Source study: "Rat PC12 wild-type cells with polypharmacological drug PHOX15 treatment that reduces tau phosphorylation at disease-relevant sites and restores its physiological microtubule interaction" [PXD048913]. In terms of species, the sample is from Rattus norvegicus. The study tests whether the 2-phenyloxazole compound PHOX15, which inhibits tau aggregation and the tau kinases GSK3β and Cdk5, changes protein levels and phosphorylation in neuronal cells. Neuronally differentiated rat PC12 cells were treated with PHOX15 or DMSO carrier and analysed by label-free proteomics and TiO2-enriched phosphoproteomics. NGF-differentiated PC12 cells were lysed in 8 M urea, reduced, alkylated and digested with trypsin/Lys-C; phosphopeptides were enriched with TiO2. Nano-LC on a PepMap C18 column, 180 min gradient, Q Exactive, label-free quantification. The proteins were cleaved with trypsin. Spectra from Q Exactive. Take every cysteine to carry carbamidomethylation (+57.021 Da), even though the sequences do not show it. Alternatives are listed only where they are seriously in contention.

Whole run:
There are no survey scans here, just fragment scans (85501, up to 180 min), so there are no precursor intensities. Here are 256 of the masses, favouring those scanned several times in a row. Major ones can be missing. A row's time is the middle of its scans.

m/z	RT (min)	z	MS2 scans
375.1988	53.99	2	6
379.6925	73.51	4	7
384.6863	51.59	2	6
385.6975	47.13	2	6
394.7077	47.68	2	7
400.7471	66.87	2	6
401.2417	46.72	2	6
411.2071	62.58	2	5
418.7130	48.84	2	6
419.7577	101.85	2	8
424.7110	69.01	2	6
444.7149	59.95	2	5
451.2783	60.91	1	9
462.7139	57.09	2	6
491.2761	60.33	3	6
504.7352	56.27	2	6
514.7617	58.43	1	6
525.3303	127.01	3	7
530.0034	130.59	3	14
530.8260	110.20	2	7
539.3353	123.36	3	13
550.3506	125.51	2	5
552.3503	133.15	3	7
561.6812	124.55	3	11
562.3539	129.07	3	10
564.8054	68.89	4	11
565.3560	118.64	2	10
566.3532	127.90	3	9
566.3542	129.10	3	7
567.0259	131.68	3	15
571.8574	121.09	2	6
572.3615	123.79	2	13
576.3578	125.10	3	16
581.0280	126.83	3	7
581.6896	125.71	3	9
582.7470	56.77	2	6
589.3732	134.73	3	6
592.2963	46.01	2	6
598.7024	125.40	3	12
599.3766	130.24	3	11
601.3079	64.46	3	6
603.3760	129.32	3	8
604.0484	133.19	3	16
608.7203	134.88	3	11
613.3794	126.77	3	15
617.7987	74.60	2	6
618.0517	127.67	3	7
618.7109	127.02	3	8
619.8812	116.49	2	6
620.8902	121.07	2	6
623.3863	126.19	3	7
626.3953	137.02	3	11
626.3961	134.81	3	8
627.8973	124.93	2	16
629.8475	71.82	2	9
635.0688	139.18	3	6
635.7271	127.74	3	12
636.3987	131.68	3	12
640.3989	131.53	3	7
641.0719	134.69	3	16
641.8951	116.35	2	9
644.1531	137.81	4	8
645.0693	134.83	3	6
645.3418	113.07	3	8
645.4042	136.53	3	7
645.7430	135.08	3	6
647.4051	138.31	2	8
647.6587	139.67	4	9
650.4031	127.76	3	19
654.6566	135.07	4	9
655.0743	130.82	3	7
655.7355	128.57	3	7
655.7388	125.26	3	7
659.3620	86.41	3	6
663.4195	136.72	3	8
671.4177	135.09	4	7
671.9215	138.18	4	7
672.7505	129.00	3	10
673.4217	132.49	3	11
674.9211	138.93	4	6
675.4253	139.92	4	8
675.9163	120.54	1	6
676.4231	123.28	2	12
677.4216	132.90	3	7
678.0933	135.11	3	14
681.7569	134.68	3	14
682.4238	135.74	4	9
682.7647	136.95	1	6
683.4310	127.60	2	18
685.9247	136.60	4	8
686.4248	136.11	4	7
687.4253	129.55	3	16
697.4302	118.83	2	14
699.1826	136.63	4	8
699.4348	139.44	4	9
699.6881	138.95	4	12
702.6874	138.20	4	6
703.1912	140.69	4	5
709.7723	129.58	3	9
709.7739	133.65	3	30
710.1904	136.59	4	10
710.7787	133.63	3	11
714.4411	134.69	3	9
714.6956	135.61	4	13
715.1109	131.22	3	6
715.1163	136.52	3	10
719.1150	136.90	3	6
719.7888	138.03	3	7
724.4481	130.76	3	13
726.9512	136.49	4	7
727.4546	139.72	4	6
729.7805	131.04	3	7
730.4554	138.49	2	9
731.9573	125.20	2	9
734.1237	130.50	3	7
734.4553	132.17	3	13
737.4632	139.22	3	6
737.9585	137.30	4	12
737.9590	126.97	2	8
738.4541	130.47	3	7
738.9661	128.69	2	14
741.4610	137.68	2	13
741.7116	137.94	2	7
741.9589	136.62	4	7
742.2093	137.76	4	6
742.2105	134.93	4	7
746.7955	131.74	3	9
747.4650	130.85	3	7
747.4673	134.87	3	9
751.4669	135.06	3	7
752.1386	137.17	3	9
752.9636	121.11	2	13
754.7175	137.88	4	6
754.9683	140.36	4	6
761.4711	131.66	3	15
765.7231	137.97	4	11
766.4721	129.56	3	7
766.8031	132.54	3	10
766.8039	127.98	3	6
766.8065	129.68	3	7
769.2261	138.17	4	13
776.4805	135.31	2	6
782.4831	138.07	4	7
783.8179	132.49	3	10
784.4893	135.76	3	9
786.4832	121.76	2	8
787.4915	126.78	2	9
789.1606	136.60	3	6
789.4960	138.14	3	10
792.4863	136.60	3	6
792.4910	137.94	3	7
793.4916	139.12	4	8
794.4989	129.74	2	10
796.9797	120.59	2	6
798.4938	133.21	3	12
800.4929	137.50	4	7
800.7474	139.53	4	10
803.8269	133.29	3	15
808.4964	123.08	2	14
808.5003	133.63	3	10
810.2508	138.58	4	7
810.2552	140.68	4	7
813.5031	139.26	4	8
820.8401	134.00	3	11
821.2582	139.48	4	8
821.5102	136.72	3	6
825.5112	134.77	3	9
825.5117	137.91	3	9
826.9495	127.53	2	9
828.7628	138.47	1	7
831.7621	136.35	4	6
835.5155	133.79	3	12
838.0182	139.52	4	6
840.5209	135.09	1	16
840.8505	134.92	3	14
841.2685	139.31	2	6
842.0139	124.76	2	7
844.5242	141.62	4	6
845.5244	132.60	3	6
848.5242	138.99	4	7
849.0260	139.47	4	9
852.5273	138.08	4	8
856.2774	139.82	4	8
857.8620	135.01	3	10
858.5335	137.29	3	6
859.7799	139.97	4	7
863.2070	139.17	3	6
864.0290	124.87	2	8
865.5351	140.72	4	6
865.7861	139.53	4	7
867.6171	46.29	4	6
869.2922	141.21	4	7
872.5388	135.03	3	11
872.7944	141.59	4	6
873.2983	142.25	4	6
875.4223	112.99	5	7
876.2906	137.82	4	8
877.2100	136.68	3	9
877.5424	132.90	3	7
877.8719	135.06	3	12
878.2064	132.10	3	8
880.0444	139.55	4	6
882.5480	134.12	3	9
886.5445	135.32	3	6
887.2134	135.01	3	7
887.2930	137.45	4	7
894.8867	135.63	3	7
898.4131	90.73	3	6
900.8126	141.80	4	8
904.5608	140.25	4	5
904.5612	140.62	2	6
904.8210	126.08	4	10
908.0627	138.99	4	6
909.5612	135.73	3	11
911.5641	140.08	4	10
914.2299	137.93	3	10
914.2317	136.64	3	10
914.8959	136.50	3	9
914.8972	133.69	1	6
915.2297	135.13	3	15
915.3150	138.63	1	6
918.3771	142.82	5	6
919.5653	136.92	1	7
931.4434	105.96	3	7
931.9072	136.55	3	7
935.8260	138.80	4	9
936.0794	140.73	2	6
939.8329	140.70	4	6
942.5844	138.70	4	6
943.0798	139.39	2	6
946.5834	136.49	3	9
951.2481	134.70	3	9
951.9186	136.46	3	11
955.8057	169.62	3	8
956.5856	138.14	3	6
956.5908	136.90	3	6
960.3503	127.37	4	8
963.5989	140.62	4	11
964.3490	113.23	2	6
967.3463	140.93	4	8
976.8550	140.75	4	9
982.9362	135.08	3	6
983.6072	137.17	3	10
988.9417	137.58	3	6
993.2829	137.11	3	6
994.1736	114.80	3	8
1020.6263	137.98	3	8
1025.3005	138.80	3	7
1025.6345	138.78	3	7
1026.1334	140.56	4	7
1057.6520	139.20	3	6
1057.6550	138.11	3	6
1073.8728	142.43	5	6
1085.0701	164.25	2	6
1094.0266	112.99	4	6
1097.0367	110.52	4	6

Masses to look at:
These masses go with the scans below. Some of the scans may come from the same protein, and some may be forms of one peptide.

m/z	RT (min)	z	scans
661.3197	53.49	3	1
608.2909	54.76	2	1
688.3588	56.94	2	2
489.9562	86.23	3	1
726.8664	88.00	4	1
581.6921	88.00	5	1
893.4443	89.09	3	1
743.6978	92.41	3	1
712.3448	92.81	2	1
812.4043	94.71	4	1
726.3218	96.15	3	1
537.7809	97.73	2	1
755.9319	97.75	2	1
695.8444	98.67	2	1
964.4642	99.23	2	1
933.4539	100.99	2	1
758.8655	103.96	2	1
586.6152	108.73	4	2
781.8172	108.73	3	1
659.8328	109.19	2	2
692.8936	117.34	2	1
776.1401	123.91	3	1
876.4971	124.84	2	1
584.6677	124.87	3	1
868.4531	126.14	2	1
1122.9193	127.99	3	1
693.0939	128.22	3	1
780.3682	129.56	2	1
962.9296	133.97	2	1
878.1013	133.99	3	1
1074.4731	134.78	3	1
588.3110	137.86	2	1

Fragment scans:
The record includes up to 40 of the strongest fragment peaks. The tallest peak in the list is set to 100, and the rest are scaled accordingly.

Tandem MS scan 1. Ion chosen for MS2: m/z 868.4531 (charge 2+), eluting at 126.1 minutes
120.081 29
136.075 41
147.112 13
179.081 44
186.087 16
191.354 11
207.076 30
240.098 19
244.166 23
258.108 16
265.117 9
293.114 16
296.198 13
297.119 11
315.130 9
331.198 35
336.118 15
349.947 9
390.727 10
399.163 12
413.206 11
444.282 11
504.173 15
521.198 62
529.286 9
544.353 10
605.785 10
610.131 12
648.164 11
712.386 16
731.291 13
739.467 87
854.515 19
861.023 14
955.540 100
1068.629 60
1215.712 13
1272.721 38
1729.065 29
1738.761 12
Interpreted peaks:
955.540 → y9
739.467 → y7
521.198 → b4
1068.629 → y10
179.081 → a1
136.075 → Imm-Y
1272.721 → y12
331.198 → y3
207.076 → b1
120.081 → Imm-F
244.166 → y2
240.098 → int. EQ-H2O
186.087 → int. QG
258.108 → int. EQ
504.173 → b4-NH3
336.118 → b2
147.112 → y1
296.198 → int. PVV
1215.712 → y11
413.206 → int. TDPV
444.282 → y4
297.119 → int. EQG-H2O
315.130 → int. EQG
Candidate: (carb)-YEQGFITDPVVLSPK
P(correct): 0.85
Also possible: something unlisted (0.15)
From: Inosine-5'-monophosphate dehydrogenase 2 (Impdh2, E9PU28)

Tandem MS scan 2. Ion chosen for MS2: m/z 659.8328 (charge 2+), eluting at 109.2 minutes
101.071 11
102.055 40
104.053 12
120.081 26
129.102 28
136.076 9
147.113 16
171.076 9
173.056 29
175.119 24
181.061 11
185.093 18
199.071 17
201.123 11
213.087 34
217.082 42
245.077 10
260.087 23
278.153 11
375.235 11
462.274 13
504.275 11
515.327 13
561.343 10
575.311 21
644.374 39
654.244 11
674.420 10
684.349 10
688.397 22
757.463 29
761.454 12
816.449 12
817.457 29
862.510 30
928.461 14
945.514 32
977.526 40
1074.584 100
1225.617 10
Interpreted peaks:
1074.584 → y10
217.082 → a2
977.526 → y9
102.055 → Imm-E
862.510 → y8
129.102 → y1-H2O
147.113 → y1
462.274 → y4
761.454 → y7
104.053 → Imm-M
278.153 → y2
245.077 → b2
674.420 → y6
561.343 → y5
Candidate: DEPDTSLVALMK
P(correct): 0.99
Also possible: none
From: Activator of 90 kDa heat shock protein ATPase homolog 1 (Ahsa1, M0R811)

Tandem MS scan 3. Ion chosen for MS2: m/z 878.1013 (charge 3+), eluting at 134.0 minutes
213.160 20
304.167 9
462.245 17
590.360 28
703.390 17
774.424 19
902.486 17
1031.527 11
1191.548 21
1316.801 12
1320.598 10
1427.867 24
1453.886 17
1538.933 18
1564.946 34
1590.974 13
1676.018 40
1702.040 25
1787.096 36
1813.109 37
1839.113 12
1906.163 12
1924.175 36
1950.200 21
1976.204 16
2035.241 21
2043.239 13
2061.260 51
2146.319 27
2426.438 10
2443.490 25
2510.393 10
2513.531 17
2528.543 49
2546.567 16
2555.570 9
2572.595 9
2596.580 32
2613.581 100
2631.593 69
Interpreted peaks:
1191.548 → y9
213.160 → b2
774.424 → y6
703.390 → y5
462.245 → y3
902.486 → y7
1031.527 → y8
1320.598 → y10
Candidate: VLILDEATSALDAECEQALQTWR
P(correct): 0.90
Also possible: none
From: Antigen peptide transporter 2 (Tap2, P36372)

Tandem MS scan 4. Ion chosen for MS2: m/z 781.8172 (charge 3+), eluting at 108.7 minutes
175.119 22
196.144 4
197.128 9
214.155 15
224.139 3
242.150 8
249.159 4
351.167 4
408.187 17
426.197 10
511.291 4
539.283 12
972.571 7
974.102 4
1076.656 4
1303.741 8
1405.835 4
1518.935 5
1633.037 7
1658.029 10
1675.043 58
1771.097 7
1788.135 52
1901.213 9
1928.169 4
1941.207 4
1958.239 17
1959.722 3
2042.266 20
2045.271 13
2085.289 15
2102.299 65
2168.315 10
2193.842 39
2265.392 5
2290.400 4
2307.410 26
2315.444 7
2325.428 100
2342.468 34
Interpreted peaks:
2102.299 → y20
1675.043 → y15
1788.135 → y16
175.119 → y1
1958.239 → y18
214.155 → a2
2045.271 → y19
539.283 → b6-NH3
426.197 → b5-NH3
1658.029 → y15-NH3
197.128 → int. VP
1901.213 → y17
242.150 → b2
1771.097 → y16-NH3
1941.207 → y18-NH3
1076.656 → b21-NH3^2
224.139 → b2-H2O
Candidate: QLGSGLLLVTGPLALNRVPLRR
P(correct): 0.90
Also possible: none
From: Large ribosomal subunit protein eL6 (Rpl6, P21533)

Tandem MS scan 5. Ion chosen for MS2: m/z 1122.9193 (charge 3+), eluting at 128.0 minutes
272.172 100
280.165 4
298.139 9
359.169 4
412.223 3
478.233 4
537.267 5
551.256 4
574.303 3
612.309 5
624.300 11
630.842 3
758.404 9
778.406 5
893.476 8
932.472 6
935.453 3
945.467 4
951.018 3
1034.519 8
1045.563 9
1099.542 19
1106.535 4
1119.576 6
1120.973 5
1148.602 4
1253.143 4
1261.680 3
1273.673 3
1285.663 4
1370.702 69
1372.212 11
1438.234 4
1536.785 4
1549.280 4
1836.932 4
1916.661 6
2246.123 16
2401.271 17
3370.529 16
Interpreted peaks:
272.172 → y2
1370.702 → y13
1372.212 → y26^2
624.300 → b7
298.139 → int. PAE
1034.519 → b11
893.476 → y8
1119.576 → y10
778.406 → y15^2
612.309 → y5
537.267 → int. PLGGPD
280.165 → b3-H2O
951.018 → y18-H2O^2
1273.673 → y12
412.223 → b5
Candidate: SPLGGPDPAELLLMGSYLGKPGPPEPALPQDPR
P(correct): 0.90
Also possible: none
From: Nuclear envelope pore membrane protein POM 121 (Pom121, P52591)

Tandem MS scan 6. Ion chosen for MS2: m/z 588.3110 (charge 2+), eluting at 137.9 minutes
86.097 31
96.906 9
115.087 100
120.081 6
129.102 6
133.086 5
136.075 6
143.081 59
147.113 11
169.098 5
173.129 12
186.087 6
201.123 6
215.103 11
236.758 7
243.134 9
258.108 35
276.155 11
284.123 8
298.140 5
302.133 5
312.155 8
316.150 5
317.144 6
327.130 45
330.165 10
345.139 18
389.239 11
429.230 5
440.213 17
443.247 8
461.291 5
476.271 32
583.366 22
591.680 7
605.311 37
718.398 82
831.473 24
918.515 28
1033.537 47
Interpreted peaks:
115.087 → a1
718.398 → y6
143.081 → b1
1033.537 → y9
327.130 → b3-H2O
605.311 → y5
258.108 → b2
476.271 → y4
86.097 → Imm-L/I
918.515 → y8
831.473 → y7
345.139 → b3
440.213 → b4-H2O
173.129 → int. SL-CO
276.155 → y2
389.239 → y3
147.113 → y1
330.165 → int. LES
243.134 → int. LE
443.247 → int. SLLE
312.155 → int. LES-H2O
317.144 → a3
129.102 → y1-H2O
201.123 → int. SL
316.150 → int. DSL
298.140 → int. DSL-H2O
Candidate: (carb)-VDSLLESLEK
P(correct): 0.85
Also possible: something unlisted (0.15)
From: Heterogeneous nuclear ribonucleoprotein C (Hnrnpc, G3V9R8)

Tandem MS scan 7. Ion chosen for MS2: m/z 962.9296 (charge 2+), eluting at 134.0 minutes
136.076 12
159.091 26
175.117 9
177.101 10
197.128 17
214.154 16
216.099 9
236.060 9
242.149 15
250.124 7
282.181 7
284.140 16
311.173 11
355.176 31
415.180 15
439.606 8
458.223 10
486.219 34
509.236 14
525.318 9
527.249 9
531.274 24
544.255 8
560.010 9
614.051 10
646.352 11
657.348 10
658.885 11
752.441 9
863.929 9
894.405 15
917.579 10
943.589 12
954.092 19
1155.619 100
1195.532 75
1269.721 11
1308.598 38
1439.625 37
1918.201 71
Interpreted peaks:
1195.532 → y9
1308.598 → y10
1439.625 → y11
486.219 → b4
355.176 → int. PWA
159.091 → Imm-W
531.274 → y4
894.405 → y7
415.180 → b3
458.223 → a4
175.117 → y1
Candidate: MPWAMIWDFSEPVCR
P(correct): 0.99
Also possible: none
From: Probable E3 ubiquitin-protein ligase IRF2BPL (Irf2bpl, Q5EIC4)

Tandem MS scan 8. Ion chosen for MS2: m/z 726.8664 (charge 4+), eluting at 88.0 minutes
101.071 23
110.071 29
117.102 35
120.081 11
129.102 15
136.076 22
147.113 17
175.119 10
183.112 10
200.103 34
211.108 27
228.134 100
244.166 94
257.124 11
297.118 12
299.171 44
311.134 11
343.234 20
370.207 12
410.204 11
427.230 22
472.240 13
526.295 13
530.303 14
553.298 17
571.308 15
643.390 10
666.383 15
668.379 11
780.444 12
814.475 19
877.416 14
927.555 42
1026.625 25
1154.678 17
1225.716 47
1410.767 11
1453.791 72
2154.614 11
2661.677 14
Interpreted peaks:
110.071 → Imm-H
101.071 → a1
136.076 → Imm-Y
427.230 → b4
530.303 → y4
526.295 → b5
297.118 → b3-NH3
780.444 → y6
410.204 → b4-NH3
643.390 → y5
175.119 → y1
Candidate: QGQLVEHDQLRDEQDVYAHLVQQR
P(correct): 0.90
Also possible: none
From: Antigen peptide transporter 2 (Tap2, P36372)

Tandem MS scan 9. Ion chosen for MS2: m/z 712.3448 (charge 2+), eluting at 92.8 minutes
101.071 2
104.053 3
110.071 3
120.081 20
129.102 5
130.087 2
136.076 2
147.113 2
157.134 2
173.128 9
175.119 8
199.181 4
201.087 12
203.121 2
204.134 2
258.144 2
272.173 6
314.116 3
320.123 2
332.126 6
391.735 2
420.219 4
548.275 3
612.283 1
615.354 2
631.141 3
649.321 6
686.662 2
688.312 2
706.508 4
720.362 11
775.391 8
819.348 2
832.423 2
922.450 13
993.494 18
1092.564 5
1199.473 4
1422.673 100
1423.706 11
Interpreted peaks:
120.081 → Imm-F
993.494 → y9
922.450 → y8
201.087 → b2
775.391 → y7
175.119 → y1
332.126 → b3
1092.564 → y10
104.053 → Imm-M
314.116 → b3-H2O
615.354 → y6
Candidate: EAMVAFCNAAIAR
P(correct): 0.99
Also possible: none
From: Golgin subfamily A member 2 (Golga2, Q62839)

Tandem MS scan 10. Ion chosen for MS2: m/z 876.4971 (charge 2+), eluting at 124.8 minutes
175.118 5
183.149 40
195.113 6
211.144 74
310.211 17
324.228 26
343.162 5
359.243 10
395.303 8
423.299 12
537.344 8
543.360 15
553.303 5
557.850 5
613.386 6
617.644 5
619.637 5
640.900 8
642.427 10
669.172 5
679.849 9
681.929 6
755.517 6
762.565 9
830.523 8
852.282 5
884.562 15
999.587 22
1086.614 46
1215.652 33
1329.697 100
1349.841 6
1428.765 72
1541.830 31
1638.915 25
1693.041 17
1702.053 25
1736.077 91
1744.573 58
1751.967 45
Interpreted peaks:
1329.697 → y12
211.144 → b2
1428.765 → y13
1086.614 → y10
183.149 → a2
1215.652 → y11
1541.830 → y14
324.228 → b3
1638.915 → y15
999.587 → y9
310.211 → int. PIV
543.360 → y5
884.562 → y8
423.299 → b4
359.243 → y3
642.427 → y6
395.303 → a4
537.344 → b5
755.517 → y7
175.118 → y1
343.162 → int. VNE
Candidate: LPIVNESDELVAIIAR
P(correct): 0.99
Also possible: none
From: Inosine-5'-monophosphate dehydrogenase 2 (Impdh2, E9PU28)

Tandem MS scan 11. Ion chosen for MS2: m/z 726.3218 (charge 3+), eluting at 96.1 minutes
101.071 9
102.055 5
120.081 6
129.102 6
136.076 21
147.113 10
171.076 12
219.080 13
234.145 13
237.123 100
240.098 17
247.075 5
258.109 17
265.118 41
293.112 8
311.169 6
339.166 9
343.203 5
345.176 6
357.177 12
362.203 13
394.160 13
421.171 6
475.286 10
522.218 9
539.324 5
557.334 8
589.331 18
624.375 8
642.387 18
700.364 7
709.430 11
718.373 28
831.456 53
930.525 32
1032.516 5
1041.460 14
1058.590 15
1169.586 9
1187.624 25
Interpreted peaks:
219.080 → a2
147.113 → y1
101.071 → Imm-Q
129.102 → y1-H2O
247.075 → b2
102.055 → Imm-E
Candidate: DMGDSVSEESNQALHVAMEK
P(correct): 0.60
Also possible: something unlisted (0.40)
From: Golgin subfamily A member 2 (Golga2, Q62839), if the peptide is right

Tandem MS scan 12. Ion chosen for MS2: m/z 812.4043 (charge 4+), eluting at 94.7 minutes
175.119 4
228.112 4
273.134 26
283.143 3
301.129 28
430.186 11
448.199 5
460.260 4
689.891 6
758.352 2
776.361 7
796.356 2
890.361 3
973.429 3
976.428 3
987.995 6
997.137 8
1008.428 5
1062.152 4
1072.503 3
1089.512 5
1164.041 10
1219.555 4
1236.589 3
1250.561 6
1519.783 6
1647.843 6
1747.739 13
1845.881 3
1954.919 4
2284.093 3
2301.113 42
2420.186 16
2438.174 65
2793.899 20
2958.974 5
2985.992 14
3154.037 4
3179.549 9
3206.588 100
Interpreted peaks: -
Candidate: no reliable match

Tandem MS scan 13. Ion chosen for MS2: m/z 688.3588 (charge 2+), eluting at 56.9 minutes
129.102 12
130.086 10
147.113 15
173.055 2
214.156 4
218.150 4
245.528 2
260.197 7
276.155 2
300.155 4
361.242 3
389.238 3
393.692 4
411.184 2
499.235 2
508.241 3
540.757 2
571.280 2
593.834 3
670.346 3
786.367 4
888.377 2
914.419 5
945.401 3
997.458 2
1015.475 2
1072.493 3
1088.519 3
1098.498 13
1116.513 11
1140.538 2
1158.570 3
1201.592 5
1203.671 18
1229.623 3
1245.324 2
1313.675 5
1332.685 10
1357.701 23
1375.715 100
Interpreted peaks:
1375.715 → parent
1203.671 → y10
147.113 → y1
1098.498 → b9-H2O
129.102 → y1-H2O
1116.513 → b9
130.086 → y1-NH3
260.197 → y2
914.419 → b7
393.692 → b6^2
786.367 → b6
1229.623 → b10
508.241 → b8^2
593.834 → y10-NH3^2
361.242 → y3
571.280 → b4
997.458 → b8-H2O
1015.475 → b8
499.235 → b8-H2O^2
173.055 → b1
Candidate: (carb)-ELRENTQTTIK
P(correct): 0.85
Also possible: something unlisted (0.15)
From: Heterogeneous nuclear ribonucleoprotein K (Hnrnpk, P61980)

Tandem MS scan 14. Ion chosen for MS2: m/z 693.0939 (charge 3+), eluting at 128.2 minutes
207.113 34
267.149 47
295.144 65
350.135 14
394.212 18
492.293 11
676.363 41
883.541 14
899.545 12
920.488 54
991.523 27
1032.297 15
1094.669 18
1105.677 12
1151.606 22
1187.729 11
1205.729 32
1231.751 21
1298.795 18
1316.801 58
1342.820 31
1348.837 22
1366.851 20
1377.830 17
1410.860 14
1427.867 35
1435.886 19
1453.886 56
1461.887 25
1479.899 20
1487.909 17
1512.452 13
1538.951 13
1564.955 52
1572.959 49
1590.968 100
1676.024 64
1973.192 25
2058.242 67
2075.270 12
Interpreted peaks: -
Candidate: unknown

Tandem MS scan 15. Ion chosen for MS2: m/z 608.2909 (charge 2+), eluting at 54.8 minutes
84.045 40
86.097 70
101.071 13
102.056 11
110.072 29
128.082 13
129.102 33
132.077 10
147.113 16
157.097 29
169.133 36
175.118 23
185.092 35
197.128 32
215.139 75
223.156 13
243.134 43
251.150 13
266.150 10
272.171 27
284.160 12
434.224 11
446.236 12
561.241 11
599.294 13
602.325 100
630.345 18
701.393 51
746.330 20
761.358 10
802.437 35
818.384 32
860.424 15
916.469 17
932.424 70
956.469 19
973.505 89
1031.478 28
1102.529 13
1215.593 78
Interpreted peaks:
86.097 → Imm-L/I
932.424 → y8
84.045 → Imm-E-H2O
185.092 → b2
818.384 → y7
157.097 → a2
1031.478 → y9
272.171 → y2
175.118 → y1
599.294 → parent-H2O^2
284.160 → b3
561.241 → y4
102.056 → Imm-E
761.358 → y6
266.150 → b3-H2O
Candidate: SPVNGSLCEPR
P(correct): 0.99
Also possible: none
From: Nuclear envelope pore membrane protein POM 121 (Pom121, P52591)
Likely also present: LEGNTVGVEAAR/2 at m/z 608.32, with b2 243.134, y4 446.236, y6 602.325, y7 701.393, y8 802.437, y10 973.505

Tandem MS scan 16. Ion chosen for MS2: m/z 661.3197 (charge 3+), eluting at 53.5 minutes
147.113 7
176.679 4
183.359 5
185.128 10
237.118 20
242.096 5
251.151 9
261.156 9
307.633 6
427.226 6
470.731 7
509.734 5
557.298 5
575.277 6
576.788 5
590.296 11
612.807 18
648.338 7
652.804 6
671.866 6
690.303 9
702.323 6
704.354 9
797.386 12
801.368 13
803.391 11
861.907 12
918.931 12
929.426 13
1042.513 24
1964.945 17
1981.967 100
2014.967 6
Interpreted peaks:
1981.967 → parent
1042.513 → b9
929.426 → b8
801.368 → b7
803.391 → y7
590.296 → b10^2
690.303 → y6
261.156 → y2
704.354 → b12^2
470.731 → y8^2
147.113 → y1
575.277 → y5
557.298 → b5
Candidate: RTVAEEDQLHLDGQENK
P(correct): 0.90
Also possible: none
From: Nuclear envelope pore membrane protein POM 121 (Pom121, P52591)

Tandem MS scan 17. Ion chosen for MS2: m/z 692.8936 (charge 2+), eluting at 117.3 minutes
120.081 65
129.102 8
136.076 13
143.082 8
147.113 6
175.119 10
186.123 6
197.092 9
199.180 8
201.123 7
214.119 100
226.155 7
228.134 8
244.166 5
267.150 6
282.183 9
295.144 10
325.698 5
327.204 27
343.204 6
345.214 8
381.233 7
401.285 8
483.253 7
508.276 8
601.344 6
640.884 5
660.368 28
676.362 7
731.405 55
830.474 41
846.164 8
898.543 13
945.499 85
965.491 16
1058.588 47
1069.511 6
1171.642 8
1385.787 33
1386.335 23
Interpreted peaks:
214.119 → b2
945.499 → y9
731.405 → y7
1058.588 → y10
830.474 → y8
660.368 → y6
327.204 → b3
175.119 → y1
197.092 → b2-NH3
228.134 → int. NI
401.285 → y3
186.123 → a2
Candidate: VNILDVASGDLIR
P(correct): 0.99
Also possible: none
From: Transducin beta-like protein 3 (Tbl3, Q5U2W5)

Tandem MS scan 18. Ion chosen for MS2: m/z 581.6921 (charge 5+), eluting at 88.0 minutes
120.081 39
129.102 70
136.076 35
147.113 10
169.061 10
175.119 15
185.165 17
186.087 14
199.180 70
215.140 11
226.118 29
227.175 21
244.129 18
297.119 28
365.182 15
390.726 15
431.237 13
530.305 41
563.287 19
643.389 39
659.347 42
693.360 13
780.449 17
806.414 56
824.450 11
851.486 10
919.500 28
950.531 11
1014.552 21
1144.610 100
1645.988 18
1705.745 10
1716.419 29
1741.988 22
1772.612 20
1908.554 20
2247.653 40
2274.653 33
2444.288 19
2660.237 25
Same neutral mass as scan 8, at another charge and at about the same time. Shared peaks include scan 8's y1, y4, y5 and y6.
Interpreted peaks:
530.305 → y4
643.389 → y5
136.076 → Imm-Y
297.119 → b3-NH3
1014.552 → y8
780.449 → y6
175.119 → y1
390.726 → y6^2
186.087 → b2
431.237 → y3
851.486 → y7
169.061 → b2-NH3
Candidate: QGQLVEHDQLRDEQDVYAHLVQQR
P(correct): 0.90
Also possible: none
From: Antigen peptide transporter 2 (Tap2, P36372)
Likely also present: LLEDKPQIFGEQVAR/3 at m/z 581.65, with b2 227.175, y6 659.347, y7 806.414, b7 824.450, y8 919.500, y10 1144.610

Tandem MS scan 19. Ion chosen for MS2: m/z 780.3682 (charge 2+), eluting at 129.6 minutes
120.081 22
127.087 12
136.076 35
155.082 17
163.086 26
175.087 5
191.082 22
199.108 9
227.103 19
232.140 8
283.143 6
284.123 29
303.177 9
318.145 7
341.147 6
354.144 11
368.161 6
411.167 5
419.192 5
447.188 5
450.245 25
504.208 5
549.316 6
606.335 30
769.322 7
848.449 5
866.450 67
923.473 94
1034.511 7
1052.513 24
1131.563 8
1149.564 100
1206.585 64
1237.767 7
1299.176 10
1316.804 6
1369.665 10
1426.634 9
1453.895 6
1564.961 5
Interpreted peaks:
1149.564 → y11
923.473 → y9
866.450 → y8
1206.585 → y12
136.076 → Imm-Y
606.335 → y6
284.123 → int. GPE
163.086 → a1
450.245 → y4
1052.513 → y10
120.081 → Imm-F
191.082 → b1
227.103 → int. PE
155.082 → int. GP
127.087 → int. GP-CO
354.144 → b2
303.177 → y3
199.108 → int. PE-CO
1131.563 → y11-H2O
232.140 → y2
1034.511 → y10-H2O
318.145 → int. YGP
549.316 → y5
341.147 → int. GPEG
447.188 → int. YGPE
411.167 → b3
Candidate: (carb)-FYGPEGPYGVFAGR
P(correct): 0.85
Also possible: something unlisted (0.15)
From: Membrane-associated progesterone receptor component 1 (Pgrmc1, P70580)

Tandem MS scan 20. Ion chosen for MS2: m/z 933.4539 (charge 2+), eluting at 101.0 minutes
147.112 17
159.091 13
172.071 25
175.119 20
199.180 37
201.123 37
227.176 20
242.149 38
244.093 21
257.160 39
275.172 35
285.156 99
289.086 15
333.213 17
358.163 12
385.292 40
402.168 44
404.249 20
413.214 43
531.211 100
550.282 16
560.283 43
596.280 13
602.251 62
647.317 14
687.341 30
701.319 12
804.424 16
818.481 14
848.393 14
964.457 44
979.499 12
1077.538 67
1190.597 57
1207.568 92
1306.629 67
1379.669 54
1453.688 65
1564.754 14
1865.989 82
Interpreted peaks:
285.156 → b3
1207.568 → y10
1306.629 → y11
1453.688 → y12
413.214 → b4
560.283 → b5
257.160 → a3
275.172 → y2
687.341 → y6
172.071 → b2
147.112 → y1
550.282 → y5
1564.754 → y13-NH3
Candidate: (carb)-GAIQFVTQYQHSSTQK
P(correct): 0.90
Also possible: none
From: Protein transport protein SEC23 (Sec23b, A0A8I5ZKS5)

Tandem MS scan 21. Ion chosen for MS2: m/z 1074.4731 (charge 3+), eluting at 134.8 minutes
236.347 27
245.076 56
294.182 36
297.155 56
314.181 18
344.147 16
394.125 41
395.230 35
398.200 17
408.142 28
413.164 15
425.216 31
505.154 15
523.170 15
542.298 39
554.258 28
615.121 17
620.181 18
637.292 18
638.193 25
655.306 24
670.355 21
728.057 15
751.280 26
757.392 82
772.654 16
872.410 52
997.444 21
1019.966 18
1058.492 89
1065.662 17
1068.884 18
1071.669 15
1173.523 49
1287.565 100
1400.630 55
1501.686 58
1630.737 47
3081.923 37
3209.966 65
Interpreted peaks:
1287.565 → y10
1058.492 → y8
757.392 → y6
1501.686 → y12
297.155 → int. PAQ
245.076 → b2
1400.630 → y11
872.410 → y7
1173.523 → y9
1630.737 → y13
394.125 → int. YDD
542.298 → y4
294.182 → y2
395.230 → y3
425.216 → int. PAQQ
554.258 → int. PAQQE
408.142 → b3
751.280 → b6
638.193 → b5
655.306 → int. PAQQET
670.355 → y5
620.181 → b5-H2O
344.147 → int. DDL
523.170 → b4
505.154 → b4-H2O
Candidate: DEYDDLSDLTPAQQETLNDWDSQFTFK
P(correct): 0.99
Also possible: none
From: Membrane-associated progesterone receptor component 1 (Pgrmc1, P70580)

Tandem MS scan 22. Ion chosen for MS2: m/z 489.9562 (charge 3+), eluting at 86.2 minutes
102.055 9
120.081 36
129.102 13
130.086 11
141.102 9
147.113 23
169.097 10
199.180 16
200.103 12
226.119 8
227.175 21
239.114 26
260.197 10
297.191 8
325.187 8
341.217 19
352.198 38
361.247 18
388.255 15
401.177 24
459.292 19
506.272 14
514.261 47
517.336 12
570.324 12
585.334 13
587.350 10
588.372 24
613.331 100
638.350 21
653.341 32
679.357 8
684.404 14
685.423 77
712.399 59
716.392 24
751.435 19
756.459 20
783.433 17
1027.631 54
Interpreted peaks:
613.331 → b5
685.423 → y7
712.399 → b6
514.261 → b4
401.177 → b3
588.372 → y6
147.113 → y1
756.459 → y8
361.247 → y3
783.433 → b7
684.404 → a6
585.334 → a5
129.102 → y1-H2O
517.336 → y5
130.086 → y1-NH3
169.097 → int. AP
260.197 → y2
102.055 → Imm-E
141.102 → int. AP-CO
325.187 → int. PAGV
226.119 → int. PAG
Candidate: REDLVVAPAGVTLK
P(correct): 0.99
Also possible: none
From: Inosine-5'-monophosphate dehydrogenase 2 (Impdh2, E9PU28)
Likely also present: THLPGFVEQAGALK/3 at m/z 489.94, with b2 239.114, b3 352.198, y4 388.255, y5 459.292, b5 506.272, y6 587.350, b6 653.341, y7 716.392

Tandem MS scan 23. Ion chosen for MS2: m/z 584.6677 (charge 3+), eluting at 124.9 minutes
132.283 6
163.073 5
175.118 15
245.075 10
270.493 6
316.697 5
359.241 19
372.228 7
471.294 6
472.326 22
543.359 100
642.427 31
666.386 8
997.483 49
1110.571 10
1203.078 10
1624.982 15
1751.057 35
Same neutral mass as scan 10, at another charge and at about the same time. Recurring here: scan 10's y1, y3, y5 and y6.
Interpreted peaks:
543.359 → y5
997.483 → b9
642.427 → y6
472.326 → y4
359.241 → y3
175.118 → y1
245.075 → int. DE
1110.571 → b10
666.386 → b6
Candidate: LPIVNESDELVAIIAR
P(correct): 0.90
Also possible: none
From: Inosine-5'-monophosphate dehydrogenase 2 (Impdh2, E9PU28)

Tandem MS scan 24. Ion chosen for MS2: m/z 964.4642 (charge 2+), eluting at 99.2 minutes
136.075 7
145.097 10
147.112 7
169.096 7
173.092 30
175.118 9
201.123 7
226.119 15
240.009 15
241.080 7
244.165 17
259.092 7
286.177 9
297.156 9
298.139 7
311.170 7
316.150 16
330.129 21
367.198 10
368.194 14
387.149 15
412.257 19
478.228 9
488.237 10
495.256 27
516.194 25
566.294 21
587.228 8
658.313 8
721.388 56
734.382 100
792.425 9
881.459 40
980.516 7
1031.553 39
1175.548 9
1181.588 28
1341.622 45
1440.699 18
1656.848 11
Interpreted peaks:
734.382 → y8
1341.622 → y14
881.459 → y9
173.092 → b2
1181.588 → y13
495.256 → y5
566.294 → y6
1440.699 → y15
316.150 → int. LSD
368.194 → int. PAAGA
367.198 → y3
488.237 → b5
145.097 → a2
297.156 → int. PAAG
286.177 → b3
478.228 → y5-NH3
980.516 → y10
298.139 → int. LSD-H2O
201.123 → int. LS
136.075 → Imm-Y
147.112 → y1
169.096 → int. PA
Candidate: TALSDVCGGSVFPAAGAGYK
P(correct): 0.99
Also possible: none
From: inositol-1,4-bisphosphate 1-phosphatase (Inpp1, A0ABK0LV86)

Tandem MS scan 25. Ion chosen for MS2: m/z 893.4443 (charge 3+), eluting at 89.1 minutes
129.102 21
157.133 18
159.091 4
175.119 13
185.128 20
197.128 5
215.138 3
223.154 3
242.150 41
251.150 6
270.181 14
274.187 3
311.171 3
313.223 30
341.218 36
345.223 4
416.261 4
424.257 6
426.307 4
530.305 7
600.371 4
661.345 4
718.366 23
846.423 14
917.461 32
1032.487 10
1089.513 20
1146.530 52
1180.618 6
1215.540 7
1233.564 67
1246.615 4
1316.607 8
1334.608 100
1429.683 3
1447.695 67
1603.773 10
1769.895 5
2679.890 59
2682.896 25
Interpreted peaks: -
Candidate: unidentified

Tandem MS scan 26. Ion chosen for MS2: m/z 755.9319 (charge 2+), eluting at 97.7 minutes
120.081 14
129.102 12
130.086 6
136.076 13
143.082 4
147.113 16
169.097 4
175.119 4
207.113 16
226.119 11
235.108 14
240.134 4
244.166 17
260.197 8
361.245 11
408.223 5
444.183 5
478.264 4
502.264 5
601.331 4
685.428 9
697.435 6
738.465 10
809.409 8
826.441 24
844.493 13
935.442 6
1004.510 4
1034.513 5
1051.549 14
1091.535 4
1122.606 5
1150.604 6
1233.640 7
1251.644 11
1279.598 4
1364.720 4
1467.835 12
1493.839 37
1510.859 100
Interpreted peaks:
1510.859 → parent
826.441 → b7
147.113 → y1
1051.549 → b10
129.102 → y1-H2O
361.245 → y3
226.119 → int. PAG
685.428 → y7
260.197 → y2
809.409 → b7-NH3
130.086 → y1-NH3
444.183 → b3
240.134 → int. APA
Candidate: (carb)-REDLVVAPAGVTLK
P(correct): 0.35
Also possible: something unlisted (0.65)
From: Inosine-5'-monophosphate dehydrogenase 2 (Impdh2, E9PU28), if the peptide is right

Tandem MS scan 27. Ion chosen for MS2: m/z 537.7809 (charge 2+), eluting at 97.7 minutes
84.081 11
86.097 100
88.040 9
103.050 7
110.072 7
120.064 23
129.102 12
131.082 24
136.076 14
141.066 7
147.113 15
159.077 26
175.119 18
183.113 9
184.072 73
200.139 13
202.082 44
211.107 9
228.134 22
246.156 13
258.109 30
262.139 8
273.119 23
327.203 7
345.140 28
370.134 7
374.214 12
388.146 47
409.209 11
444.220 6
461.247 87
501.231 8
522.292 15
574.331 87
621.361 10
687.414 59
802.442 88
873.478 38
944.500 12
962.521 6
Interpreted peaks:
86.097 → Imm-L/I
802.442 → y8
574.331 → y6
184.072 → b2-H2O
687.414 → y7
388.146 → b4
202.082 → b2
873.478 → y9
159.077 → int. SA
131.082 → int. SA-CO
273.119 → b3
175.119 → y1
88.040 → Imm-D
501.231 → b5
141.066 → int. SA-H2O
370.134 → b4-H2O
Candidate: NSADLSGAALR
P(correct): 0.70
Also possible: something unlisted (0.30)

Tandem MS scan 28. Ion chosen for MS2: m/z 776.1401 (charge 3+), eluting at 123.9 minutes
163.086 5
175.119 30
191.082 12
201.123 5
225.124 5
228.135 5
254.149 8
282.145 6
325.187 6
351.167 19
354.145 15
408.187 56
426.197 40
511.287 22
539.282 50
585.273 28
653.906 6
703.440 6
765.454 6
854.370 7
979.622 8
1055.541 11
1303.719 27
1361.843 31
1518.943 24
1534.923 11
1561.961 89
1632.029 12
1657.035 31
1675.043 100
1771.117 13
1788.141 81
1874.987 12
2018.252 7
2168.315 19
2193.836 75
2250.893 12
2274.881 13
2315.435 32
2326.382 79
Compared with scan 4, the neutral mass is about 17.03 Da lighter. Recurring here: that scan's y1, y15 and y16. Moved by the same mass: scan 4's b2 to 225.124.
Interpreted peaks:
1675.043 → y15
1561.961 → y14
1788.141 → y16
408.187 → b5-H2O
539.282 → b6
426.197 → b5
1657.035 → y15-H2O
1361.843 → y12
175.119 → y1
511.287 → a6
351.167 → b4-H2O
1771.117 → y16-NH3
254.149 → a3
979.622 → y18^2
282.145 → b3
765.454 → b8
201.123 → int. VT
228.135 → int. LN
225.124 → b2
Candidate: (pyro)-QLGSGLLLVTGPLALNRVPLRR
P(correct): 0.90
Also possible: none
From: Large ribosomal subunit protein eL6 (Rpl6, P21533)

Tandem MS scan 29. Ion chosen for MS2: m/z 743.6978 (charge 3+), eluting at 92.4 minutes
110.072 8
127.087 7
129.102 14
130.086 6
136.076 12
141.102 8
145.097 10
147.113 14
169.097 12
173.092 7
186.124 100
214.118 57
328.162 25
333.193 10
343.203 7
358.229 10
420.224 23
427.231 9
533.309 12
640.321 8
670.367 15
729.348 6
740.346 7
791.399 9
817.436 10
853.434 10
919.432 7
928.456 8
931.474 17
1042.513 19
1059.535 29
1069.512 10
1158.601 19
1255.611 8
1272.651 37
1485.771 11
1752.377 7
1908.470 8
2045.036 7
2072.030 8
Interpreted peaks:
147.113 → y1
129.102 → y1-H2O
136.076 → Imm-Y
145.097 → a2
110.072 → Imm-H
173.092 → b2
130.086 → y1-NH3
Candidate: TAGYYPLVHYTLASQNTDSK
P(correct): 0.60
Also possible: CDPPVISNITKDHMTVSWK via the M+1 peak (0.10); something unlisted (0.30)
From: 5'-nucleotidase domain-containing protein 1 (Nt5dc1, A0A9K3Y748), if the peptide is right
Likely also present: NVNVQNFHISWK/2 at m/z 743.38, with b2 214.118, b3 328.162, y2 333.193, y3 420.224, b4 427.231, y4 533.309, y5 670.367, y6 817.436, y7 931.474, y8 1059.535, y9 1158.601, y10 1272.651

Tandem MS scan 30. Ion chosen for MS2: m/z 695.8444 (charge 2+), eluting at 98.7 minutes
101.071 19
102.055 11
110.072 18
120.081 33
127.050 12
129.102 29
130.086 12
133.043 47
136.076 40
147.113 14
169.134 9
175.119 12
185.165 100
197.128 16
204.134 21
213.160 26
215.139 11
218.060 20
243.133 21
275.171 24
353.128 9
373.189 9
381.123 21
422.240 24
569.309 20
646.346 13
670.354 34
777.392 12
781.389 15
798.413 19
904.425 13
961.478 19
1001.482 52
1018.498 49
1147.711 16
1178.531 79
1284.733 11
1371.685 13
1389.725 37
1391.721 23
Interpreted peaks:
185.165 → a2
1178.531 → y10
1018.498 → y9
133.043 → Imm-C(cam)
136.076 → Imm-Y
670.354 → y6
120.081 → Imm-F
129.102 → y1-H2O
213.160 → b2
275.171 → y3
422.240 → y4
381.123 → int. CGY
204.134 → y2
569.309 → y5
218.060 → int. CG
798.413 → y7
961.478 → y8
101.071 → Imm-Q
781.389 → y7-NH3
147.113 → y1
130.086 → y1-NH3
373.189 → b3
Candidate: LVCGYQTFFAGK
P(correct): 0.99
Also possible: none
From: N-acetylglucosamine-6-sulfatase (Gns, Q32KJ5)

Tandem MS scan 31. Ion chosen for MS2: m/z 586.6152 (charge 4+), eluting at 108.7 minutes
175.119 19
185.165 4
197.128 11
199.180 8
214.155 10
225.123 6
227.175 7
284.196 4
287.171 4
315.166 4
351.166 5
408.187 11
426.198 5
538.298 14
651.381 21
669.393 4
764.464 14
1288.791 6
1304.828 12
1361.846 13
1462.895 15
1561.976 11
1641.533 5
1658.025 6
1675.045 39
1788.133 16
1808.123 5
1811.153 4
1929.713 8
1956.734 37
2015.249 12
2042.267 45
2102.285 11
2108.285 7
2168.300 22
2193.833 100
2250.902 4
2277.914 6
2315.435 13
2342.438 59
The same neutral mass as scan 4, at another charge and at about the same time. The peaks in common include scan 4's y1, y15, y16 and y20.
Interpreted peaks:
1675.045 → y15
651.381 → b7-H2O
175.119 → y1
1788.133 → y16
1462.895 → y13
538.298 → b6-H2O
764.464 → b8-H2O
1361.846 → y12
1304.828 → y11
2102.285 → y20
1561.976 → y14
214.155 → a2
1658.025 → y15-NH3
225.123 → b2-NH3
426.198 → b5-NH3
669.393 → b7
315.166 → int. LGSG
284.196 → int. GLL
Candidate: QLGSGLLLVTGPLALNRVPLRR
P(correct): 0.90
Also possible: none
From: Large ribosomal subunit protein eL6 (Rpl6, P21533)

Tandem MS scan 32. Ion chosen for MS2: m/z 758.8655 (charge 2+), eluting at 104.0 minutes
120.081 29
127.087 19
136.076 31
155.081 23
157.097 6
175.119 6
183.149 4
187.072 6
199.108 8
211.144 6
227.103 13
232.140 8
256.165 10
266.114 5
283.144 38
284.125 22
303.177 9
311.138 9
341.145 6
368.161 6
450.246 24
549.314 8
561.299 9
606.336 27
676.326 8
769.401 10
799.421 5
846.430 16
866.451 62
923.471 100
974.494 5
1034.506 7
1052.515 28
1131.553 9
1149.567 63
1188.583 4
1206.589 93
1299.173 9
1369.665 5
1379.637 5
Relative to scan 19, this peptide measures about 43.01 Da lighter. Recurring here: scan 19's y4, y5, y6, y8, y9, y10, y11 and y12. Shifted by that mass: that scan's b2 to 311.138, b3 to 368.161.
Interpreted peaks:
923.471 → y9
1206.589 → y12
1149.567 → y11
866.451 → y8
283.144 → a2
136.076 → Imm-Y
120.081 → Imm-F
1052.515 → y10
606.336 → y6
450.246 → y4
155.081 → int. GP
284.125 → int. GPE
127.087 → int. GP-CO
227.103 → int. PE
769.401 → y7
311.138 → b2
1131.553 → y11-H2O
303.177 → y3
199.108 → int. PE-CO
549.314 → y5
676.326 → y13-H2O^2
232.140 → y2
1034.506 → y10-H2O
341.145 → int. GPEG
368.161 → b3
175.119 → y1
157.097 → int. GV
187.072 → int. EG
266.114 → int. GPE-H2O
1188.583 → y12-H2O
Candidate: FYGPEGPYGVFAGR
P(correct): 0.99
Also possible: none
From: Membrane-associated progesterone receptor component 1 (Pgrmc1, P70580)

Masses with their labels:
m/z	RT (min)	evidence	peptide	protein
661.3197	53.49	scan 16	RTVAEEDQLHLDGQENK	Pom121
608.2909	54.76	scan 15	SPVNGSLCEPR	Pom121
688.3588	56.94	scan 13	(carb)-ELRENTQTTIK	Hnrnpk
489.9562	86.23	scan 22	REDLVVAPAGVTLK	Impdh2
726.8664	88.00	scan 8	QGQLVEHDQLRDEQDVYAHLVQQR	Tap2
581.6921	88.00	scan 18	QGQLVEHDQLRDEQDVYAHLVQQR	Tap2
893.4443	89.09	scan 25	unlabelled	-
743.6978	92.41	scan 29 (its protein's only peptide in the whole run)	TAGYYPLVHYTLASQNTDSK (uncertain)	Nt5dc1, if the peptide is right (rests on one peptide)
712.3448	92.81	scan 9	EAMVAFCNAAIAR	Golga2
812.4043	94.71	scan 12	unlabelled	-
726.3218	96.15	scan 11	DMGDSVSEESNQALHVAMEK (uncertain)	Golga2, if the peptide is right
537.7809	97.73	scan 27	NSADLSGAALR (uncertain)	-
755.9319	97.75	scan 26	(carb)-REDLVVAPAGVTLK (only a guess)	Impdh2, if the peptide is right
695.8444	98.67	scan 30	LVCGYQTFFAGK	Gns
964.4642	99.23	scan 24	TALSDVCGGSVFPAAGAGYK	Inpp1
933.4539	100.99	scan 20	(carb)-GAIQFVTQYQHSSTQK	Sec23b
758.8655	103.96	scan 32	FYGPEGPYGVFAGR	Pgrmc1
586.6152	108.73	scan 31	QLGSGLLLVTGPLALNRVPLRR	Rpl6
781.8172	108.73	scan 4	QLGSGLLLVTGPLALNRVPLRR	Rpl6
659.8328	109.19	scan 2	DEPDTSLVALMK	Ahsa1
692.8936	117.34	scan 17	VNILDVASGDLIR	Tbl3
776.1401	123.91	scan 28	(pyro)-QLGSGLLLVTGPLALNRVPLRR	Rpl6
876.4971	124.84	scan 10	LPIVNESDELVAIIAR	Impdh2
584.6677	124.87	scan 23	LPIVNESDELVAIIAR	Impdh2
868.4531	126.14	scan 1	(carb)-YEQGFITDPVVLSPK	Impdh2
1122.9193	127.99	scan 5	SPLGGPDPAELLLMGSYLGKPGPPEPALPQDPR	Pom121
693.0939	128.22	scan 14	unlabelled	-
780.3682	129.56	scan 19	(carb)-FYGPEGPYGVFAGR	Pgrmc1
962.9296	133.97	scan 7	MPWAMIWDFSEPVCR	Irf2bpl
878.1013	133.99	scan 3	VLILDEATSALDAECEQALQTWR	Tap2
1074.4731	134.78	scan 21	DEYDDLSDLTPAQQETLNDWDSQFTFK	Pgrmc1
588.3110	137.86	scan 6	(carb)-VDSLLESLEK	Hnrnpc

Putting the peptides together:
- Scans 1, 10, 22 and 23: 3 peptides of Inosine-5'-monophosphate dehydrogenase 2 (Impdh2, E9PU28). These scans cover residues 110-124, 182-195 and 209-224 of its 514 residues. Scan 26 may belong here too.
- Scans 3, 8 and 18: 2 peptides of Antigen peptide transporter 2 (Tap2, P36372). These scans cover residues 627-649 and 677-700 of its 703 residues.
- Scans 5, 15 and 16: 3 peptides of Nuclear envelope pore membrane protein POM 121 (Pom121, P52591). These scans cover residues 105-148 and 297-313 of its 1199 residues.
- Scans 19, 21 and 32: 2 peptides of Membrane-associated progesterone receptor component 1 (Pgrmc1, P70580). These scans cover residues 106-119 and 137-163 of its 195 residues.